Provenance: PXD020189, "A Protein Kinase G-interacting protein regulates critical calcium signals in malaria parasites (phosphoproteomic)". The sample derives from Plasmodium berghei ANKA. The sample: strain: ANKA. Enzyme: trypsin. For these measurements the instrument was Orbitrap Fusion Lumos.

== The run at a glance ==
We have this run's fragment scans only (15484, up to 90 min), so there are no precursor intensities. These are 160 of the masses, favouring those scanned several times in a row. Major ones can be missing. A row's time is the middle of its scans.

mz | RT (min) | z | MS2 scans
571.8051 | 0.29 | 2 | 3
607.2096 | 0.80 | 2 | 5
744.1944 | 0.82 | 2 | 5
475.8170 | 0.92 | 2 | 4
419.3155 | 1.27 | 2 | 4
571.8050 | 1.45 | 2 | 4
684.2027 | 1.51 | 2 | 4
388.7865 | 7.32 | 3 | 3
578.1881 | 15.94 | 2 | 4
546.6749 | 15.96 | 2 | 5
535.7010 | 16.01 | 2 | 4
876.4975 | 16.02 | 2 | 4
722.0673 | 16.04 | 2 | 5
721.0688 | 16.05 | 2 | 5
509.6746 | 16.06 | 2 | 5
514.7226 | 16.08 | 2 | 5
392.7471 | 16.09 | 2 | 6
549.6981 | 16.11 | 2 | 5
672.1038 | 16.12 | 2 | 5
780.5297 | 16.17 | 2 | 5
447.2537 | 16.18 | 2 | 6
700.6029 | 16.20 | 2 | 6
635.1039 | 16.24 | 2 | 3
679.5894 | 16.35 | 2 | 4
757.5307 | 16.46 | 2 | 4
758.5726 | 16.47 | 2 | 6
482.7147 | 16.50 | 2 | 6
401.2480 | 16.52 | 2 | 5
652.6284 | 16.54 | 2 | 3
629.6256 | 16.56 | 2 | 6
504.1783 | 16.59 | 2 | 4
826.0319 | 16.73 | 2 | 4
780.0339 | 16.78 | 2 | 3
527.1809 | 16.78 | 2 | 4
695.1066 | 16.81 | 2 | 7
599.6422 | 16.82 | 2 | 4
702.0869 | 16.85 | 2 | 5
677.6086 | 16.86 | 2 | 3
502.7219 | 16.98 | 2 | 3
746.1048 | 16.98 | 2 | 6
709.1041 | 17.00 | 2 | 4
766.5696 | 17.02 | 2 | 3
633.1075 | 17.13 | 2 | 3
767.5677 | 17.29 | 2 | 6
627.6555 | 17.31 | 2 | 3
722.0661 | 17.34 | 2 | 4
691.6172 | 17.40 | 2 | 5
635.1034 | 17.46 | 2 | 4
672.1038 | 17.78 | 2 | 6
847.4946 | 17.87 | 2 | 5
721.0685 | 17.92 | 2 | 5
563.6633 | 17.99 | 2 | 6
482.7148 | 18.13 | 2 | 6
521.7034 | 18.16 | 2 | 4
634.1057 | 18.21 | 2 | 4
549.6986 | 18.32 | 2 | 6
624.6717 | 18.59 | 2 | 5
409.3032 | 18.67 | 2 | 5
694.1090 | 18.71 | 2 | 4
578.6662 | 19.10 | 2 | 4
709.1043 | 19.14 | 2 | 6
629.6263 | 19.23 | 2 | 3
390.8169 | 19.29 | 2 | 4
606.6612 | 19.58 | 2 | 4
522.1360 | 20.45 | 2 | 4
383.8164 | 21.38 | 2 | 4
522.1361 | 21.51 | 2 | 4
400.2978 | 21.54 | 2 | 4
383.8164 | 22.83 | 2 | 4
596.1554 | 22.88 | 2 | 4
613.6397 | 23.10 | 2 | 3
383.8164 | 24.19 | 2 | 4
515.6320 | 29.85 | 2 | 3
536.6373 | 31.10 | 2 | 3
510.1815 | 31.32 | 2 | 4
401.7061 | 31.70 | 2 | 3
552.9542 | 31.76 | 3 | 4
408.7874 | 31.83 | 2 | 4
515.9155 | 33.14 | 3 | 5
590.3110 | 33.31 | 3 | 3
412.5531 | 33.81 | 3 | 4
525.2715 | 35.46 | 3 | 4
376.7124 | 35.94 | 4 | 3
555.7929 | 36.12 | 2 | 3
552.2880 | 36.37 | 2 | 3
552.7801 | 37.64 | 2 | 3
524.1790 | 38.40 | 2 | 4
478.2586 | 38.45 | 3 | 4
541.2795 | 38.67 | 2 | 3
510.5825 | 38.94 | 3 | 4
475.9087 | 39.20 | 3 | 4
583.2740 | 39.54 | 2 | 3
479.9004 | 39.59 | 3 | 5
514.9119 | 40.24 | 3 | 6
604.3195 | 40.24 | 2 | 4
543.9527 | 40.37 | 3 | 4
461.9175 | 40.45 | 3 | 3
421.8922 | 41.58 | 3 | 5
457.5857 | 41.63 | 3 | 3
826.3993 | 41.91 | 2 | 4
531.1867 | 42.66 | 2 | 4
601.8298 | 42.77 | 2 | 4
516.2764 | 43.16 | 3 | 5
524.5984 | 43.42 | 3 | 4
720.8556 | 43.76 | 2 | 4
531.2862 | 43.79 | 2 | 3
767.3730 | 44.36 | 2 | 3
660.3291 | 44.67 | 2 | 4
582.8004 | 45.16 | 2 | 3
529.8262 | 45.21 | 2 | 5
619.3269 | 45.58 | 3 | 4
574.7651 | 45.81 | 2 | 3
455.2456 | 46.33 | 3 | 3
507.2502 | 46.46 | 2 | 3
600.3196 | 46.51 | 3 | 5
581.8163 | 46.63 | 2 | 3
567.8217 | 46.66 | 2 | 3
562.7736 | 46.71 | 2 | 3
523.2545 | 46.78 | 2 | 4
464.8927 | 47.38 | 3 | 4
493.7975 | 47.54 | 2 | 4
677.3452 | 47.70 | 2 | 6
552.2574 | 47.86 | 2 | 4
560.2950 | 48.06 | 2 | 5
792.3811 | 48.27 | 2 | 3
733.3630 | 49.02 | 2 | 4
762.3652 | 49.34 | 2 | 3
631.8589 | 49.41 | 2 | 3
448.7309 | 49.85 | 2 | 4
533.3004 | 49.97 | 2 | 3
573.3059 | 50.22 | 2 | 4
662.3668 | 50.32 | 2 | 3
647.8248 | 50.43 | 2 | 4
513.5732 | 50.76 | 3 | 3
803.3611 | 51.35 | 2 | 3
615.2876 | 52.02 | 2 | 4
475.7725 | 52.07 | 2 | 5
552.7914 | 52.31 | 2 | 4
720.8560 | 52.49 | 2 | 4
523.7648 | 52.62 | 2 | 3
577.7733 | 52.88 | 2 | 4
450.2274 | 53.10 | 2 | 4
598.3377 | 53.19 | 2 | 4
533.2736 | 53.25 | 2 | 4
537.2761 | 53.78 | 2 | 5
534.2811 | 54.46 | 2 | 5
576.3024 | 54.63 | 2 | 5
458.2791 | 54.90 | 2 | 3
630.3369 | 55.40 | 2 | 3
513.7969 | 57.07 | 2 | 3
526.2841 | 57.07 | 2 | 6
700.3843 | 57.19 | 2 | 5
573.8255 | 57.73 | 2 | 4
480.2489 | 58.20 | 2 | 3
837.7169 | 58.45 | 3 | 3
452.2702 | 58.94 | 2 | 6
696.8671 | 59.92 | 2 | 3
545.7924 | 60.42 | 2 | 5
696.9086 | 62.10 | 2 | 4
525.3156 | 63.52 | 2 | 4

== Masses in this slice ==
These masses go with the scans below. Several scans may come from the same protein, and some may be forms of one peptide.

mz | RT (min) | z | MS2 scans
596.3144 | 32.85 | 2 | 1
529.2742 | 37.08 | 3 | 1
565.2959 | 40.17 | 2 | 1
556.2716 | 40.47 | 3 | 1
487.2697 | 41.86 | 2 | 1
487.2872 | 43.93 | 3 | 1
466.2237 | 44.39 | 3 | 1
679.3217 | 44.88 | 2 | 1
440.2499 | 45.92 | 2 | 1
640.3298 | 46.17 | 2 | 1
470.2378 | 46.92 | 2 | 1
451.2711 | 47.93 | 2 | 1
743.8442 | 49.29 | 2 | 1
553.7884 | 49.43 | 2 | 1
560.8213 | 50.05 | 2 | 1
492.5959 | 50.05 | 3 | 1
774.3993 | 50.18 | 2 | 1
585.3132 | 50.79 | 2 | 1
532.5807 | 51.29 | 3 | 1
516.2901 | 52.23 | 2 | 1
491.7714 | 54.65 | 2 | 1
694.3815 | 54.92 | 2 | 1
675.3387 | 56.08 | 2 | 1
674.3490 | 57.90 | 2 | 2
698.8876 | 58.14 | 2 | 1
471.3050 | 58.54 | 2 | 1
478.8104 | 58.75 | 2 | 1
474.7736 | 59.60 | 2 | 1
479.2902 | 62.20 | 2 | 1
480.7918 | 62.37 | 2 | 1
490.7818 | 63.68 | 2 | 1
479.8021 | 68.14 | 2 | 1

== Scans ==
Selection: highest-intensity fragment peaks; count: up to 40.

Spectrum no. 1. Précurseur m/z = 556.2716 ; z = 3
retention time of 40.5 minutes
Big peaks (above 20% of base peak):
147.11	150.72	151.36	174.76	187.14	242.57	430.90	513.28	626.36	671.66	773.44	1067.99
Ion assignments:
y1 +K 147.11
b4 513.28
b5 +I 626.36
b6 +F 773.44
Top hit: NRIEIFYSHEC(+57.02)AK
Certainty: probable, 90%
Other contenders: none
Source protein: histone deacetylase (PBANKA_1335400, A0A509AQW9)

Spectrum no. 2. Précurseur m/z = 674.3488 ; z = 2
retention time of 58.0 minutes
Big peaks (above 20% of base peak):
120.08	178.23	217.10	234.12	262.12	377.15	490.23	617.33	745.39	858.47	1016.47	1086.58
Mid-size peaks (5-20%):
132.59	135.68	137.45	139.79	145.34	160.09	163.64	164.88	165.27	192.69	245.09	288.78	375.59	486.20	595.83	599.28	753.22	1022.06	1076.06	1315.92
Ion assignments:
y5 617.33
y6 +Q 745.39
y7 +L 858.47
y9 +DI 1086.58
b2 +NF 262.12
b3 +D 377.15
b4 +I 490.23
b2-17 245.09
a2 234.12
int. QNEN 486.20
immonium F 120.08
Top hit: NFDILQNENIK
Certainty: secure, 99%
Other contenders: none
Source protein: Dynamin N-terminal domain-containing protein (PBANKA_1215900, A0A509AU07)

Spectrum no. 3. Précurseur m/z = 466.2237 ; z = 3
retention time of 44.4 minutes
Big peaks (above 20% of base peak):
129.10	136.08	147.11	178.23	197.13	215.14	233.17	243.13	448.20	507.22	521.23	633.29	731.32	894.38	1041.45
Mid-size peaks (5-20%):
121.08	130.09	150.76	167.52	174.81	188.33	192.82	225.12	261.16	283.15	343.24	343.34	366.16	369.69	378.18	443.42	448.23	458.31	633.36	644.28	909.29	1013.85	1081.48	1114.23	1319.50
Ion assignments:
y1 +K 147.11
y3 +C(+57.02)A 378.18
y4 +E 507.22
y5 +H 644.28
y6 +S 731.32
y6^2 366.16
y7 +Y 894.38
y8 +F 1041.45
y8^2 521.23
b2 +IE 243.13
y1-18 129.10
y1-17 130.09
y10-18^2 633.29
b2-18 225.12
a2 215.14
int. IF-28 233.17
int. IF 261.16
immonium Y 136.08
Top hit: IEIFYSHEC(+57.02)AK
Certainty: secure, 99%
Other contenders: none
Source protein: histone deacetylase (PBANKA_1335400, A0A509AQW9)

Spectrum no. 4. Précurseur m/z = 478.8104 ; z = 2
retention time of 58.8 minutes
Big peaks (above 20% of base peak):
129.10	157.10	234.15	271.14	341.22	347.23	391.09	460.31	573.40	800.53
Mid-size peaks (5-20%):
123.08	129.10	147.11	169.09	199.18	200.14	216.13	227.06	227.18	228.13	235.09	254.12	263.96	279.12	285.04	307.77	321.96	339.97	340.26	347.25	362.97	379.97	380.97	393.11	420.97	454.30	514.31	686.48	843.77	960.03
Ion assignments:
y1 +K 147.11
y2 +S 234.15
y3 +I 347.23
y4 +L 460.31
y5 +I 573.40
y6 +I 686.48
y7 +N 800.53
b2 +GV 157.10
b3 +N 271.14
y2-18 216.13
b3-17 254.12
a2 129.10
int. II-28 199.18
int. NI-28 200.14
int. II 227.18
int. NI 228.13
int. IIL 340.26
int. NII 341.22
int. NIIL 454.30
Top hit: GVNIILISK
Certainty: secure, 99%
Other contenders: none
Source protein: Selenide water dikinase, putative (PBANKA_0811600, A0A509ANI8)

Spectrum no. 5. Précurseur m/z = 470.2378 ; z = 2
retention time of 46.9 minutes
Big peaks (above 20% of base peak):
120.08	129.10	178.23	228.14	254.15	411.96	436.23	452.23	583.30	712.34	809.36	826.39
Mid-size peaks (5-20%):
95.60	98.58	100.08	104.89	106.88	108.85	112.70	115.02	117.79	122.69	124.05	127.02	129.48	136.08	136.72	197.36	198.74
Ion assignments:
y3 +FNR 436.23
y4 +F 583.30
y5 +E 712.34
y6 +N 826.39
b2 +IN 228.14
y6-17 809.36
immonium F 120.08
Top hit: INEFFNR
Certainty: secure, 98%
Other contenders: none
Source protein: Dynamin N-terminal domain-containing protein (PBANKA_1215900, A0A509AU07)

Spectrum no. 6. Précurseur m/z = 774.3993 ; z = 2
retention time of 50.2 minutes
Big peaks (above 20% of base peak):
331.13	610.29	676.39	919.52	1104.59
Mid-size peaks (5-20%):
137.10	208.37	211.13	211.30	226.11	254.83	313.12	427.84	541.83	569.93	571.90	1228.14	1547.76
Ion assignments:
y6 676.39
y9 +GSV 919.52
y11 +GQ 1104.59
b3 +TND 331.13
b3-18 313.12
Top hit: TNDIGQGSVLSSEIK
Certainty: probable, 90%
Other contenders: none
Source protein: Selenide water dikinase, putative (PBANKA_0811600, A0A509ANI8)

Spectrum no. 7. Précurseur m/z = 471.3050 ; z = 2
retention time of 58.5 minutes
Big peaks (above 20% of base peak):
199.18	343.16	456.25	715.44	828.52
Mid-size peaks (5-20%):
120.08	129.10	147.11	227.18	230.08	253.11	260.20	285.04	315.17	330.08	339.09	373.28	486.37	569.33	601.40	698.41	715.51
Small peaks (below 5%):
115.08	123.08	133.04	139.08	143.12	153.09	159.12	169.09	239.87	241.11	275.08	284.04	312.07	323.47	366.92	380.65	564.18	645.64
Ion assignments:
y1 +K 147.11
y2 +I 260.20
y3 +I 373.28
y4 +L 486.37
y5 +D 601.40
y6 +N 715.44
y7 +I 828.52
b2 +LI 227.18
b4 +ND 456.25
b5 +L 569.33
y1-18 129.10
y6-17 698.41
a2 199.18
int. ND 230.08
int. IND 343.16
Top hit: LINDLIIK
Certainty: secure, 99%
Other contenders: none
Source protein: Uncharacterized protein (PBANKA_0518300, A0A509AJ20)

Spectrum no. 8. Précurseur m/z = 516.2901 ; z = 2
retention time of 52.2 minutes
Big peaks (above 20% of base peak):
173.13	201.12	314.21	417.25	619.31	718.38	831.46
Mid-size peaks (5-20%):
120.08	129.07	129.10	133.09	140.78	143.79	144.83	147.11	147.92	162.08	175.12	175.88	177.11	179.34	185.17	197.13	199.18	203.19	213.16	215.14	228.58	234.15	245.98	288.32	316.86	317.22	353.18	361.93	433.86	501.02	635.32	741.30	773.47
Ion assignments:
y1 +R 175.12
y3 +IE 417.25
y5 +SD 619.31
y6 +V 718.38
y7 +L 831.46
b2 +SL 201.12
b3 +L 314.21
a2 173.13
int. LV-28 185.17
int. LV 213.16
Top hit: SLLVSDIER
Certainty: secure, 99%
Other contenders: none
Source protein: Vacuolar protein sorting-associated protein 18, putative (PBANKA_1408200, A0A509AU70)

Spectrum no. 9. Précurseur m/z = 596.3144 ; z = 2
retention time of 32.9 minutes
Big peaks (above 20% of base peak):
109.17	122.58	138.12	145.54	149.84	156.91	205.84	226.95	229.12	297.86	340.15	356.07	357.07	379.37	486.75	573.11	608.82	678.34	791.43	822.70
Ion assignments:
y6 678.34
y7 +I 791.43
b2 +ID 229.12
Top hit: IDTAIQTNTSK
Certainty: probable, 90%
Other contenders: none
Source protein: Uncharacterized protein (PBANKA_0310500, A0A509ADE5)

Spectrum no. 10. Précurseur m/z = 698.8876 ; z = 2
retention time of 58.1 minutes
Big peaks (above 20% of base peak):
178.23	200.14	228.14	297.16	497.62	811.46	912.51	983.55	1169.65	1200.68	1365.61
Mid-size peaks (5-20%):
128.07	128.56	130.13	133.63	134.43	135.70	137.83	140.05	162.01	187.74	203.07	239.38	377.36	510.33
Ion assignments:
y7 811.46
y8 +T 912.51
y9 +A 983.55
y11 +SV 1169.65
b2 +NI 228.14
b3-18 297.16
a2 200.14
Top hit: NISVATPPIDEIK
Certainty: probable, 90%
Other contenders: none
Source protein: phosphatidylinositol 3-kinase (PBANKA_1114900, A0A509AM04)

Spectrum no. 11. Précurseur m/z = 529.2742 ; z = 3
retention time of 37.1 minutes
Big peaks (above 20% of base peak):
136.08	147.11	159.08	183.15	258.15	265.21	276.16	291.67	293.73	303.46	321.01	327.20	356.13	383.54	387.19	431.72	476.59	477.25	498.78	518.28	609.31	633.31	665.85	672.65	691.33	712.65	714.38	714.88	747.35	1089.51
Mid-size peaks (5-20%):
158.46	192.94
Ion assignments:
y1 +K 147.11
y2 +E 276.16
y4 +IE 518.28
y5 +D 633.31
y6 +N 747.35
y9 +NEV 1089.51
y10^2 +K 609.31
y11^2 +I 665.85
y12^2 +P 714.38
y12^3 476.59
b2 +SA 159.08
b9^2 477.25
y2-18 258.15
y3-18 387.19
y12^2 M+1 714.88
Top hit: SAPIKNEVNDIEEK
Certainty: secure, 99%
Other contenders: none
Source protein: Large ribosomal subunit nuclear export factor, putative (PBANKA_1321400, A0A509APW9)

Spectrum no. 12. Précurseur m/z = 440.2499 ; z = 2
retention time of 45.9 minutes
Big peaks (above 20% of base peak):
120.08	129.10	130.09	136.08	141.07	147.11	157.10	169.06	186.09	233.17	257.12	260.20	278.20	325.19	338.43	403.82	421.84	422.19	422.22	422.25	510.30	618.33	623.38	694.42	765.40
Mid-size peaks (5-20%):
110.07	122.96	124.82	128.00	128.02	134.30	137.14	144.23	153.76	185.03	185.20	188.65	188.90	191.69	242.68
Ion assignments:
y1 +K 147.11
y2 +I 260.20
y4 +SY 510.30
y5 +L 623.38
y6 +A 694.42
b2 +AN 186.09
b3 +A 257.12
y1-18 129.10
y1-17 130.09
b2-17 169.06
immonium Y 136.08
Top hit: ANALSYIK
Certainty: secure, 99%
Other contenders: none
Source protein: Vacuolar protein sorting-associated protein 18, putative (PBANKA_1408200, A0A509AU70)

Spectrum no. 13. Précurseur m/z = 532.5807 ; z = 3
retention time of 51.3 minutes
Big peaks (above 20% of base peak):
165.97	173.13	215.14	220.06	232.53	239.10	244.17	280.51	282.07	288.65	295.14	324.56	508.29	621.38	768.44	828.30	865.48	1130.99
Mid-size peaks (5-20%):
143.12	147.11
Ion assignments: no assignments
Top hit: unknown

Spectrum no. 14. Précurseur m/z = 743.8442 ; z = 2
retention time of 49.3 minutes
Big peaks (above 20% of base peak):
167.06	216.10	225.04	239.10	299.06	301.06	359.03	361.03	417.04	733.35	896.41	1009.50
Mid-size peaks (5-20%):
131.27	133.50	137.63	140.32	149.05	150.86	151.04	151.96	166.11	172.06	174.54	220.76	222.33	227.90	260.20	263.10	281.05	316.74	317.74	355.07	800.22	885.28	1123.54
Ion assignments:
y6 733.35
y7 +Y 896.41
y8 +I 1009.50
y9 +N 1123.54
b2 +FD 263.10
Top hit: FDTNIYNESVER
Certainty: probable, 90%
Other contenders: none
Source protein: Uncharacterized protein (PBANKA_0518300, A0A509AJ20)

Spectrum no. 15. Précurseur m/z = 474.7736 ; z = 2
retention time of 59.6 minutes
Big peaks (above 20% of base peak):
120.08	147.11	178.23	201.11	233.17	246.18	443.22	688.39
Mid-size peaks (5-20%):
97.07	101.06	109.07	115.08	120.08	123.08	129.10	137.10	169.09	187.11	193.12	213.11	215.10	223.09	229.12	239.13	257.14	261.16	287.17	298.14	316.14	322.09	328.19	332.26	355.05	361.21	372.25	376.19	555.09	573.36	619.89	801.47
Ion assignments:
y1 +K 147.11
y2 +V 246.18
y3 +D 361.21
y5 +VI 573.36
y6 +D 688.39
y7 +I 801.47
b2 +FI 261.16
b3 +D 376.19
y1-18 129.10
a2 233.17
int. DV-28 187.11
int. DV 215.10
int. ID 229.12
int. IDV 328.19
int. DVID 443.22
immonium F 120.08
Top hit: FIDVIDVK
Certainty: secure, 99%
Other contenders: none
Source protein: Uncharacterized protein (PBANKA_0310500, A0A509ADE5)

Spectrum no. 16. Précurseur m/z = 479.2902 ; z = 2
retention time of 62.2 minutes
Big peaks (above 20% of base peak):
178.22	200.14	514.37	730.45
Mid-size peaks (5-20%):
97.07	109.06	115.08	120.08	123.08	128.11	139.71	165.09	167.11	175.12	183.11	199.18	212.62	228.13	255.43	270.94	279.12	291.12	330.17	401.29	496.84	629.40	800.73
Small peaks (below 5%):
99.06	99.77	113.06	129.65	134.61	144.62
Ion assignments:
y1 +R 175.12
y3 +IL 401.29
y4 +I 514.37
y5 +D 629.40
y6 +T 730.45
b2 +NI 228.13
a2 200.14
int. ITD 330.17
Top hit: NITDIILR
Certainty: secure, 99%
Other contenders: none
Source protein: Uncharacterized protein (PBANKA_0310500, A0A509ADE5)

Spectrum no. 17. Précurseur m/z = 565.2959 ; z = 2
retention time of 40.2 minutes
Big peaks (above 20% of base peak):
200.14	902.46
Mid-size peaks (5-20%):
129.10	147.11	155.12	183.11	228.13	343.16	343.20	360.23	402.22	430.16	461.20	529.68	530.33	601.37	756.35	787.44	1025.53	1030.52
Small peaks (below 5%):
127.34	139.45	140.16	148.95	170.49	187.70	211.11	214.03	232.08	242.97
Ion assignments:
y1 +K 147.11
y3 +NV 360.23
y5 +GI 530.33
y6 +A 601.37
y8 +GE 787.44
y9 +D 902.46
b2 +NI 228.13
b3 +D 343.16
y1-18 129.10
y3-17 343.20
b2-17 211.11
a2 200.14
Top hit: NIDGEAGINVK
Certainty: secure, 99%
Other contenders: none
Source protein: Uncharacterized protein (PBANKA_1358300, A0A509AQV3)

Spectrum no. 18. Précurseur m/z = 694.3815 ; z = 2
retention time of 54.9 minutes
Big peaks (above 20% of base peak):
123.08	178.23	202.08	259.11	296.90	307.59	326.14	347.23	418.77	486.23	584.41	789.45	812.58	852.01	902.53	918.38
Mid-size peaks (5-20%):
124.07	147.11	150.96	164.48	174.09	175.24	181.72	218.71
Ion assignments:
y1 +K 147.11
y3 +IS 347.23
y7 789.45
y8 +L 902.53
b2 +NS 202.08
b3 +G 259.11
b5 +NI 486.23
a2 174.09
Top hit: NSGNILNTNLISK
Certainty: secure, 99%
Other contenders: none
Source protein: Uncharacterized protein (PBANKA_0310500, A0A509ADE5)

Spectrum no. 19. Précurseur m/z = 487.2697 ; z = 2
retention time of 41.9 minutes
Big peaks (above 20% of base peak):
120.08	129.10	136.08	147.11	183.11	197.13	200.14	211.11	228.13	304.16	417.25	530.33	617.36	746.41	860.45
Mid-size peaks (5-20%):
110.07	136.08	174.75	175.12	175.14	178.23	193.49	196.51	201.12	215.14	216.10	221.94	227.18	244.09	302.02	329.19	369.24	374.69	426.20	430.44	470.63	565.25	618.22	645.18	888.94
Ion assignments:
y1 +R 175.12
y2 +E 304.16
y3 +I 417.25
y4 +I 530.33
y5 +S 617.36
y6 +E 746.41
y7 +N 860.45
b2 +LN 228.13
b2-17 211.11
b4-18 426.20
a2 200.14
a3 329.19
int. SI-18 183.11
int. SI 201.12
int. NE-28 216.10
int. II 227.18
int. NE 244.09
Top hit: LNESIIER
Certainty: secure, 99%
Other contenders: none
Source protein: Uncharacterized protein (PBANKA_0310500, A0A509ADE5)

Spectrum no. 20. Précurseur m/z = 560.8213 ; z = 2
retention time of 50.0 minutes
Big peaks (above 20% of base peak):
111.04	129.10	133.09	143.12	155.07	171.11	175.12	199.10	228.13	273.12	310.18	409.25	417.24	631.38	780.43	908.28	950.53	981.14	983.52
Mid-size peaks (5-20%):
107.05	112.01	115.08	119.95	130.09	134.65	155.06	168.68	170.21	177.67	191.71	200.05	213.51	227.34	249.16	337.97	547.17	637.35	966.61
Ion assignments:
y2 +YK 310.18
y3 +V 409.25
y7 780.43
y9 +GL 950.53
b2 +GL 171.11
b3 +G 228.13
y1-18 129.10
y1-17 130.09
a2 143.12
int. SGQ 273.12
Top hit: GLGLSGQVVYK
Certainty: secure, 99%
Other contenders: none
Source protein: aspartyl aminopeptidase (PBANKA_0833100, A0A509AL25)

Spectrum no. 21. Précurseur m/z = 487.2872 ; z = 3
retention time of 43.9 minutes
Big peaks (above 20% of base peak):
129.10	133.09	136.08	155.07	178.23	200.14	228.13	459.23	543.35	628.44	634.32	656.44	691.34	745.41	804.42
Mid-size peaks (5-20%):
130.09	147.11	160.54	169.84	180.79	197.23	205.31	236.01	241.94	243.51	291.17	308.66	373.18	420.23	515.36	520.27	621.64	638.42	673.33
Ion assignments:
y1 +K 147.11
y3 +SG 291.17
y5 +TQ 520.27
y6 +N 634.32
y7 +G 691.34
y8 +L 804.42
b5 543.35
b6 +L 656.44
y1-18 129.10
y1-17 130.09
y6-18^2 308.66
y7-18 673.33
b6-18 638.42
a5 515.36
a6 628.44
Top hit: KTTVLLLGNTQSGK
Certainty: secure, 99%
Other contenders: none
Source protein: Dynamin N-terminal domain-containing protein (PBANKA_1215900, A0A509AU07)

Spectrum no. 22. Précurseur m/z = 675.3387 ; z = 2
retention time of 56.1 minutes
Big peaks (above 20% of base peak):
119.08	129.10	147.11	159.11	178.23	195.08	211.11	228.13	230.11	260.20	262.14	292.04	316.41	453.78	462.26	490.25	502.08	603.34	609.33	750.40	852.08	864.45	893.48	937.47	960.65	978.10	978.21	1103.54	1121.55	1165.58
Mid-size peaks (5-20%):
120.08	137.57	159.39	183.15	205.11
Ion assignments:
y1 +K 147.11
y2 +D 262.14
y4 +SL 462.26
y5 +F 609.33
y8 +GNI 893.48
b2 +IN 228.13
y1-18 129.10
b2-17 211.11
immonium F 120.08
Top hit: INNDGNIFSLDK
Certainty: secure, 99%
Other contenders: none
Source protein: Uncharacterized protein (PBANKA_0310500, A0A509ADE5)

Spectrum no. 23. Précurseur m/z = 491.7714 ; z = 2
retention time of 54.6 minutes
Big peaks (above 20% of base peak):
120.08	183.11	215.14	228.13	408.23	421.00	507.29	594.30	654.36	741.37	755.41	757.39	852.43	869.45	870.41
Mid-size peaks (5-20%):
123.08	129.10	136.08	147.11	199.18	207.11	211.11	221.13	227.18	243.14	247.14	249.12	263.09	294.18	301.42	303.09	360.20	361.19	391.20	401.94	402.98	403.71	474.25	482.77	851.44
Ion assignments:
y1 +K 147.11
y2 +F 294.18
y3 +N 408.23
y4 +V 507.29
y5 +F 654.36
y6 +T 755.41
y7 +N 869.45
b2 +LN 228.13
y1-18 129.10
y3-17 391.20
y7-18 851.44
y7-17 852.43
b2-17 211.11
p-18^2 482.77
int. FVN 361.19
immonium F 120.08
Top hit: LNTFVNFK
Certainty: secure, 99%
Other contenders: none
Source protein: histone deacetylase (PBANKA_1335400, A0A509AQW9)

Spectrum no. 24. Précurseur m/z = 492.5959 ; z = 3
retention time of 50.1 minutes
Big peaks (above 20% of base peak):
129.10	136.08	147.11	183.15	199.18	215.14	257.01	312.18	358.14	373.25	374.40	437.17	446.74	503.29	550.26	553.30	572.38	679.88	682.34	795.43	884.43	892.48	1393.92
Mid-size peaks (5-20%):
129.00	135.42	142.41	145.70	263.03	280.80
Ion assignments:
y1 +K 147.11
y4 +DYK 553.30
y5 +E 682.34
y6 +L 795.43
y7 +P 892.48
y7^2 446.74
y8^2 +L 503.29
b4 358.14
y1-18 129.10
immonium Y 136.08
Top hit: NGGEILPLEDYKK
Certainty: secure, 99%
Other contenders: none
Source protein: Uncharacterized protein (PBANKA_0518300, A0A509AJ20)

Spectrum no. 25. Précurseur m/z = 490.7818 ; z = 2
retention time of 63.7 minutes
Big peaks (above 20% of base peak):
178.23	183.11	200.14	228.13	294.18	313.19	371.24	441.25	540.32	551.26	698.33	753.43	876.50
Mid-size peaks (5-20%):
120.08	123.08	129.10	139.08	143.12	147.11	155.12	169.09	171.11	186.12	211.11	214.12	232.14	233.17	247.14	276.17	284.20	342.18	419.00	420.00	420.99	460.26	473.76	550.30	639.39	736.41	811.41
Ion assignments:
y1 +K 147.11
y2 +F 294.18
y5 +VVF 639.39
y6 +N 753.43
b2 +NL 228.13
b3 +N 342.18
b4 +V 441.25
b5 +V 540.32
y1-18 129.10
y2-18 276.17
y6-17 736.41
b2-17 211.11
a2 200.14
int. NV-28 186.12
int. NV 214.12
int. VF 247.14
int. NVV 313.19
int. NVVF 460.26
immonium F 120.08
Top hit: NLNVVFFK
Certainty: secure, 99%
Other contenders: none
Source protein: Uncharacterized protein (PBANKA_0310500, A0A509ADE5)
Likely co-fragmented peptide: GIIFGFDGR [z=2] - b2 171.11, y2 232.14, b3 284.20, y5 551.26, y6 698.33, y7 811.41

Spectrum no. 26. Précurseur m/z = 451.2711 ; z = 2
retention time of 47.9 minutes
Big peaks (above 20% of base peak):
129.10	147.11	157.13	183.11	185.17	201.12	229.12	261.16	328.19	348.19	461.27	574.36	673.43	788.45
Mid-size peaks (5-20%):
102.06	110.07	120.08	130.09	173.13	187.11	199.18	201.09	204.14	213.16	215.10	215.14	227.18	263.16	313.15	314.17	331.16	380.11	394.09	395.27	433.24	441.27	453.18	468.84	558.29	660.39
Ion assignments:
y1 +K 147.11
y2 +N 261.16
y3 +S 348.19
y4 +I 461.27
y5 +L 574.36
y6 +V 673.43
y7 +D 788.45
b2 +LD 229.12
b3 +V 328.19
b4 +L 441.27
y1-18 129.10
y1-17 130.09
y3-17 331.16
a2 201.12
int. VL-28 185.17
int. DV-28 187.11
int. LI-28 199.18
int. VL 213.16
int. DV 215.10
int. LI 227.18
Top hit: LDVLISNK
Certainty: secure, 99%
Other contenders: none
Source protein: histone deacetylase (PBANKA_1335400, A0A509AQW9)

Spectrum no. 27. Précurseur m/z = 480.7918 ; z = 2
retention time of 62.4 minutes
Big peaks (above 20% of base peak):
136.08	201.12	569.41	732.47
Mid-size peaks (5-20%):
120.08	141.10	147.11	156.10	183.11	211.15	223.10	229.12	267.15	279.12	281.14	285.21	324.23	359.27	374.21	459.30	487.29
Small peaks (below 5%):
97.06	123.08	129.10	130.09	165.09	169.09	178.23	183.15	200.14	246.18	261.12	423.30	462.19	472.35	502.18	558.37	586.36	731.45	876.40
Ion assignments:
y1 +K 147.11
y2 +V 246.18
y3 +I 359.27
y4 +L 472.35
y5 +P 569.41
y5^2 285.21
y6 +Y 732.47
b2 +DI 229.12
y1-18 129.10
y1-17 130.09
a2 201.12
int. PL-28 183.15
int. PL 211.15
int. YP 261.12
int. PLI 324.23
int. IYP 374.21
int. PLIV 423.30
int. IYPL 487.29
immonium Y 136.08
Top hit: DIYPLIVK
Certainty: secure, 99%
Other contenders: none
Source protein: Uncharacterized protein (PBANKA_0518300, A0A509AJ20)

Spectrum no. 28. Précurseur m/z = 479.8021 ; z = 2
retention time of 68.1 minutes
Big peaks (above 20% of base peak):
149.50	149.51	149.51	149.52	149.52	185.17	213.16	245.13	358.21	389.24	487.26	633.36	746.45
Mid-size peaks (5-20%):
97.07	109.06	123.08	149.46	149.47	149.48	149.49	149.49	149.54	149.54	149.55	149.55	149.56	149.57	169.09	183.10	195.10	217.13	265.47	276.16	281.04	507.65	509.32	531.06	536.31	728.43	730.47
Ion assignments:
y2 +EK 276.16
y3 +I 389.24
y4 +F 536.31
y5 +P 633.36
y6 +I 746.45
b2 +VL 213.16
y6-18 728.43
a2 185.17
int. PF-28 217.13
int. PF 245.13
int. IPF 358.21
int. PFIE 487.26
Top hit: VLIPFIEK
Certainty: secure, 99%
Other contenders: none
Source protein: Uncharacterized protein (PBANKA_0518300, A0A509AJ20)

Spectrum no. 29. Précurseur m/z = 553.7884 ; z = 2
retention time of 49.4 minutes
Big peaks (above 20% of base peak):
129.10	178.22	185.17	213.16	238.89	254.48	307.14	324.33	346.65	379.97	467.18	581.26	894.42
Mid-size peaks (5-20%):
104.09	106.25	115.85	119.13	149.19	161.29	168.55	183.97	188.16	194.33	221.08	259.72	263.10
Ion assignments:
y2 +C(+57.02)K 307.14
y3 +C(+57.02) 467.18
y7 894.42
b2 +VL 213.16
y1-18 129.10
a2 185.17
Top hit: VLNSILC(+57.02)C(+57.02)K
Certainty: probable, 90%
Other contenders: none
Source protein: Uncharacterized protein (PBANKA_1451800, A0A509AW31)

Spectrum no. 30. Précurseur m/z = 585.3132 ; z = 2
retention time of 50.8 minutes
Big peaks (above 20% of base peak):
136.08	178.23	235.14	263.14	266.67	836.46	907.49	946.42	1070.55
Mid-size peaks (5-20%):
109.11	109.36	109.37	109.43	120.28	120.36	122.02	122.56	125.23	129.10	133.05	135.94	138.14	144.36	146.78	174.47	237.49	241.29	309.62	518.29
Ion assignments:
y7 836.46
y8 +A 907.49
y9 +Y 1070.55
b2 +VY 263.14
y1-18 129.10
a2 235.14
immonium Y 136.08
Top hit: VYAENYGLLK
Certainty: favoured, 75%
Other contenders: none of these [outside chance, 25%]
Source protein: Uncharacterized protein (PBANKA_1358300, A0A509AQV3), if the peptide is right

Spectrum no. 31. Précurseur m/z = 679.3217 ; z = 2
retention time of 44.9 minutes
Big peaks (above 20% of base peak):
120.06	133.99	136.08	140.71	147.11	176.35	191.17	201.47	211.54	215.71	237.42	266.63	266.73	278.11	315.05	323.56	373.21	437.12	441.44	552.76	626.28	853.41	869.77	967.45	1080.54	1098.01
Ion assignments:
y1 +K 147.11
y5 626.28
y7 +NL 853.41
y8 +N 967.45
y9 +I 1080.54
b2 +YN 278.11
immonium Y 136.08
Top hit: YNINNLNDSYK
Certainty: probable, 95%
Other contenders: none
Source protein: Dynamin N-terminal domain-containing protein (PBANKA_1215900, A0A509AU07)

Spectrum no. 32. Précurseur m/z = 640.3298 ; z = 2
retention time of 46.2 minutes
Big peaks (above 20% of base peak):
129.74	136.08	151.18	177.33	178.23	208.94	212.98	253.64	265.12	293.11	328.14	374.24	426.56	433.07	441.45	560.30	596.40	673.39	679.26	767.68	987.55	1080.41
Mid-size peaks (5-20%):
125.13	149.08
Ion assignments:
y3 +NIK 374.24
y5 +GE 560.30
y6 +L 673.39
y9 +NTV 987.55
b2 +YE 293.11
a2 265.12
immonium Y 136.08
Top hit: YENTVLGENIK
Certainty: probable, 90%
Other contenders: none
Source protein: Uncharacterized protein (PBANKA_0310500, A0A509ADE5)

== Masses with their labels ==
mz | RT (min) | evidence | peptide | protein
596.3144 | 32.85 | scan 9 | IDTAIQTNTSK | Uncharacterized protein (A0A509ADE5)
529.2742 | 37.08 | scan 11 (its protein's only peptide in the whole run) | SAPIKNEVNDIEEK | Large ribosomal subunit nuclear export factor, putative (A0A509APW9) (rests on one peptide)
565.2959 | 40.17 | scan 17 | NIDGEAGINVK | Uncharacterized protein (A0A509AQV3)
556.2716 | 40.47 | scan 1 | NRIEIFYSHEC(+57.02)AK | histone deacetylase (A0A509AQW9)
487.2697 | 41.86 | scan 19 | LNESIIER | Uncharacterized protein (A0A509ADE5)
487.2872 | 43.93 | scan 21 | KTTVLLLGNTQSGK | Dynamin N-terminal domain-containing protein (A0A509AU07)
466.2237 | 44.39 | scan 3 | IEIFYSHEC(+57.02)AK | histone deacetylase (A0A509AQW9)
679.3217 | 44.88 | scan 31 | YNINNLNDSYK | Dynamin N-terminal domain-containing protein (A0A509AU07)
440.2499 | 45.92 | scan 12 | ANALSYIK | Vacuolar protein sorting-associated protein 18, putative (A0A509AU70)
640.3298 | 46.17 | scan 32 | YENTVLGENIK | Uncharacterized protein (A0A509ADE5)
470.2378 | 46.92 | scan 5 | INEFFNR | Dynamin N-terminal domain-containing protein (A0A509AU07)
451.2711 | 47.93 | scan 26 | LDVLISNK | histone deacetylase (A0A509AQW9)
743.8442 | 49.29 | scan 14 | FDTNIYNESVER | Uncharacterized protein (A0A509AJ20)
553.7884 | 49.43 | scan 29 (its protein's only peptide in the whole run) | VLNSILC(+57.02)C(+57.02)K | Uncharacterized protein (A0A509AW31) (rests on one peptide)
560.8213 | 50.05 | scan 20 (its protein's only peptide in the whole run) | GLGLSGQVVYK | aspartyl aminopeptidase (A0A509AL25) (rests on one peptide)
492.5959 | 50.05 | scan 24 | NGGEILPLEDYKK | Uncharacterized protein (A0A509AJ20)
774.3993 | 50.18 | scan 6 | TNDIGQGSVLSSEIK | Selenide water dikinase, putative (A0A509ANI8)
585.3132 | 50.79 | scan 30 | VYAENYGLLK (uncertain) | Uncharacterized protein (A0A509AQV3), if the peptide is right
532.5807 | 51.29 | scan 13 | unknown | -
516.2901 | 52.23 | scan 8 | SLLVSDIER | Vacuolar protein sorting-associated protein 18, putative (A0A509AU70)
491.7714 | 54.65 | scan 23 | LNTFVNFK | histone deacetylase (A0A509AQW9)
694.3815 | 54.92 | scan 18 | NSGNILNTNLISK | Uncharacterized protein (A0A509ADE5)
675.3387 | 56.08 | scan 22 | INNDGNIFSLDK | Uncharacterized protein (A0A509ADE5)
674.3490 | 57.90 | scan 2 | NFDILQNENIK | Dynamin N-terminal domain-containing protein (A0A509AU07)
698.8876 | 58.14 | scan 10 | NISVATPPIDEIK | phosphatidylinositol 3-kinase (A0A509AM04)
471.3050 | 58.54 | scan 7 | LINDLIIK | Uncharacterized protein (A0A509AJ20)
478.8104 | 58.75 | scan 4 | GVNIILISK | Selenide water dikinase, putative (A0A509ANI8)
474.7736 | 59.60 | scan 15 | FIDVIDVK | Uncharacterized protein (A0A509ADE5)
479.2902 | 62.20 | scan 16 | NITDIILR | Uncharacterized protein (A0A509ADE5)
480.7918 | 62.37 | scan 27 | DIYPLIVK | Uncharacterized protein (A0A509AJ20)
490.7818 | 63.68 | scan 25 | NLNVVFFK | Uncharacterized protein (A0A509ADE5)
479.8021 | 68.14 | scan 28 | VLIPFIEK | Uncharacterized protein (A0A509AJ20)

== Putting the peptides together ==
- Scans 1, 3, 23 and 26: 4 peptides of histone deacetylase (PBANKA_1335400, A0A509AQW9). These scans cover residues 912-924, 952-959 and 965-972 of its 1630 residues.
- Scans 2, 5, 21 and 31: 4 peptides of Dynamin N-terminal domain-containing protein (PBANKA_1215900, A0A509AU07). These scans cover residues 306-319, 566-576, 587-593 and 864-874 of its 1262 residues.
- Scans 4 and 6: 2 peptides of Selenide water dikinase, putative (PBANKA_0811600, A0A509ANI8). These scans cover residues 37-45 and 220-234 of its 1010 residues.
- Scans 7, 14, 24, 27 and 28: 5 peptides of Uncharacterized protein (PBANKA_0518300, A0A509AJ20). These scans cover residues 75-82, 199-206, 488-499, 572-579 and 1201-1213 of its 1359 residues.
- Scans 8 and 12: 2 peptides of Vacuolar protein sorting-associated protein 18, putative (PBANKA_1408200, A0A509AU70). These scans cover residues 810-817 and 911-919 of its 1471 residues.
- Scans 9, 15, 16, 18, 19, 22, 25 and 32: 8 peptides of Uncharacterized protein (PBANKA_0310500, A0A509ADE5). These scans cover residues 175-185, 407-419, 615-626, 1145-1152, 1171-1178, 1750-1757, 1908-1918 and 1959-1966 of its 2014 residues.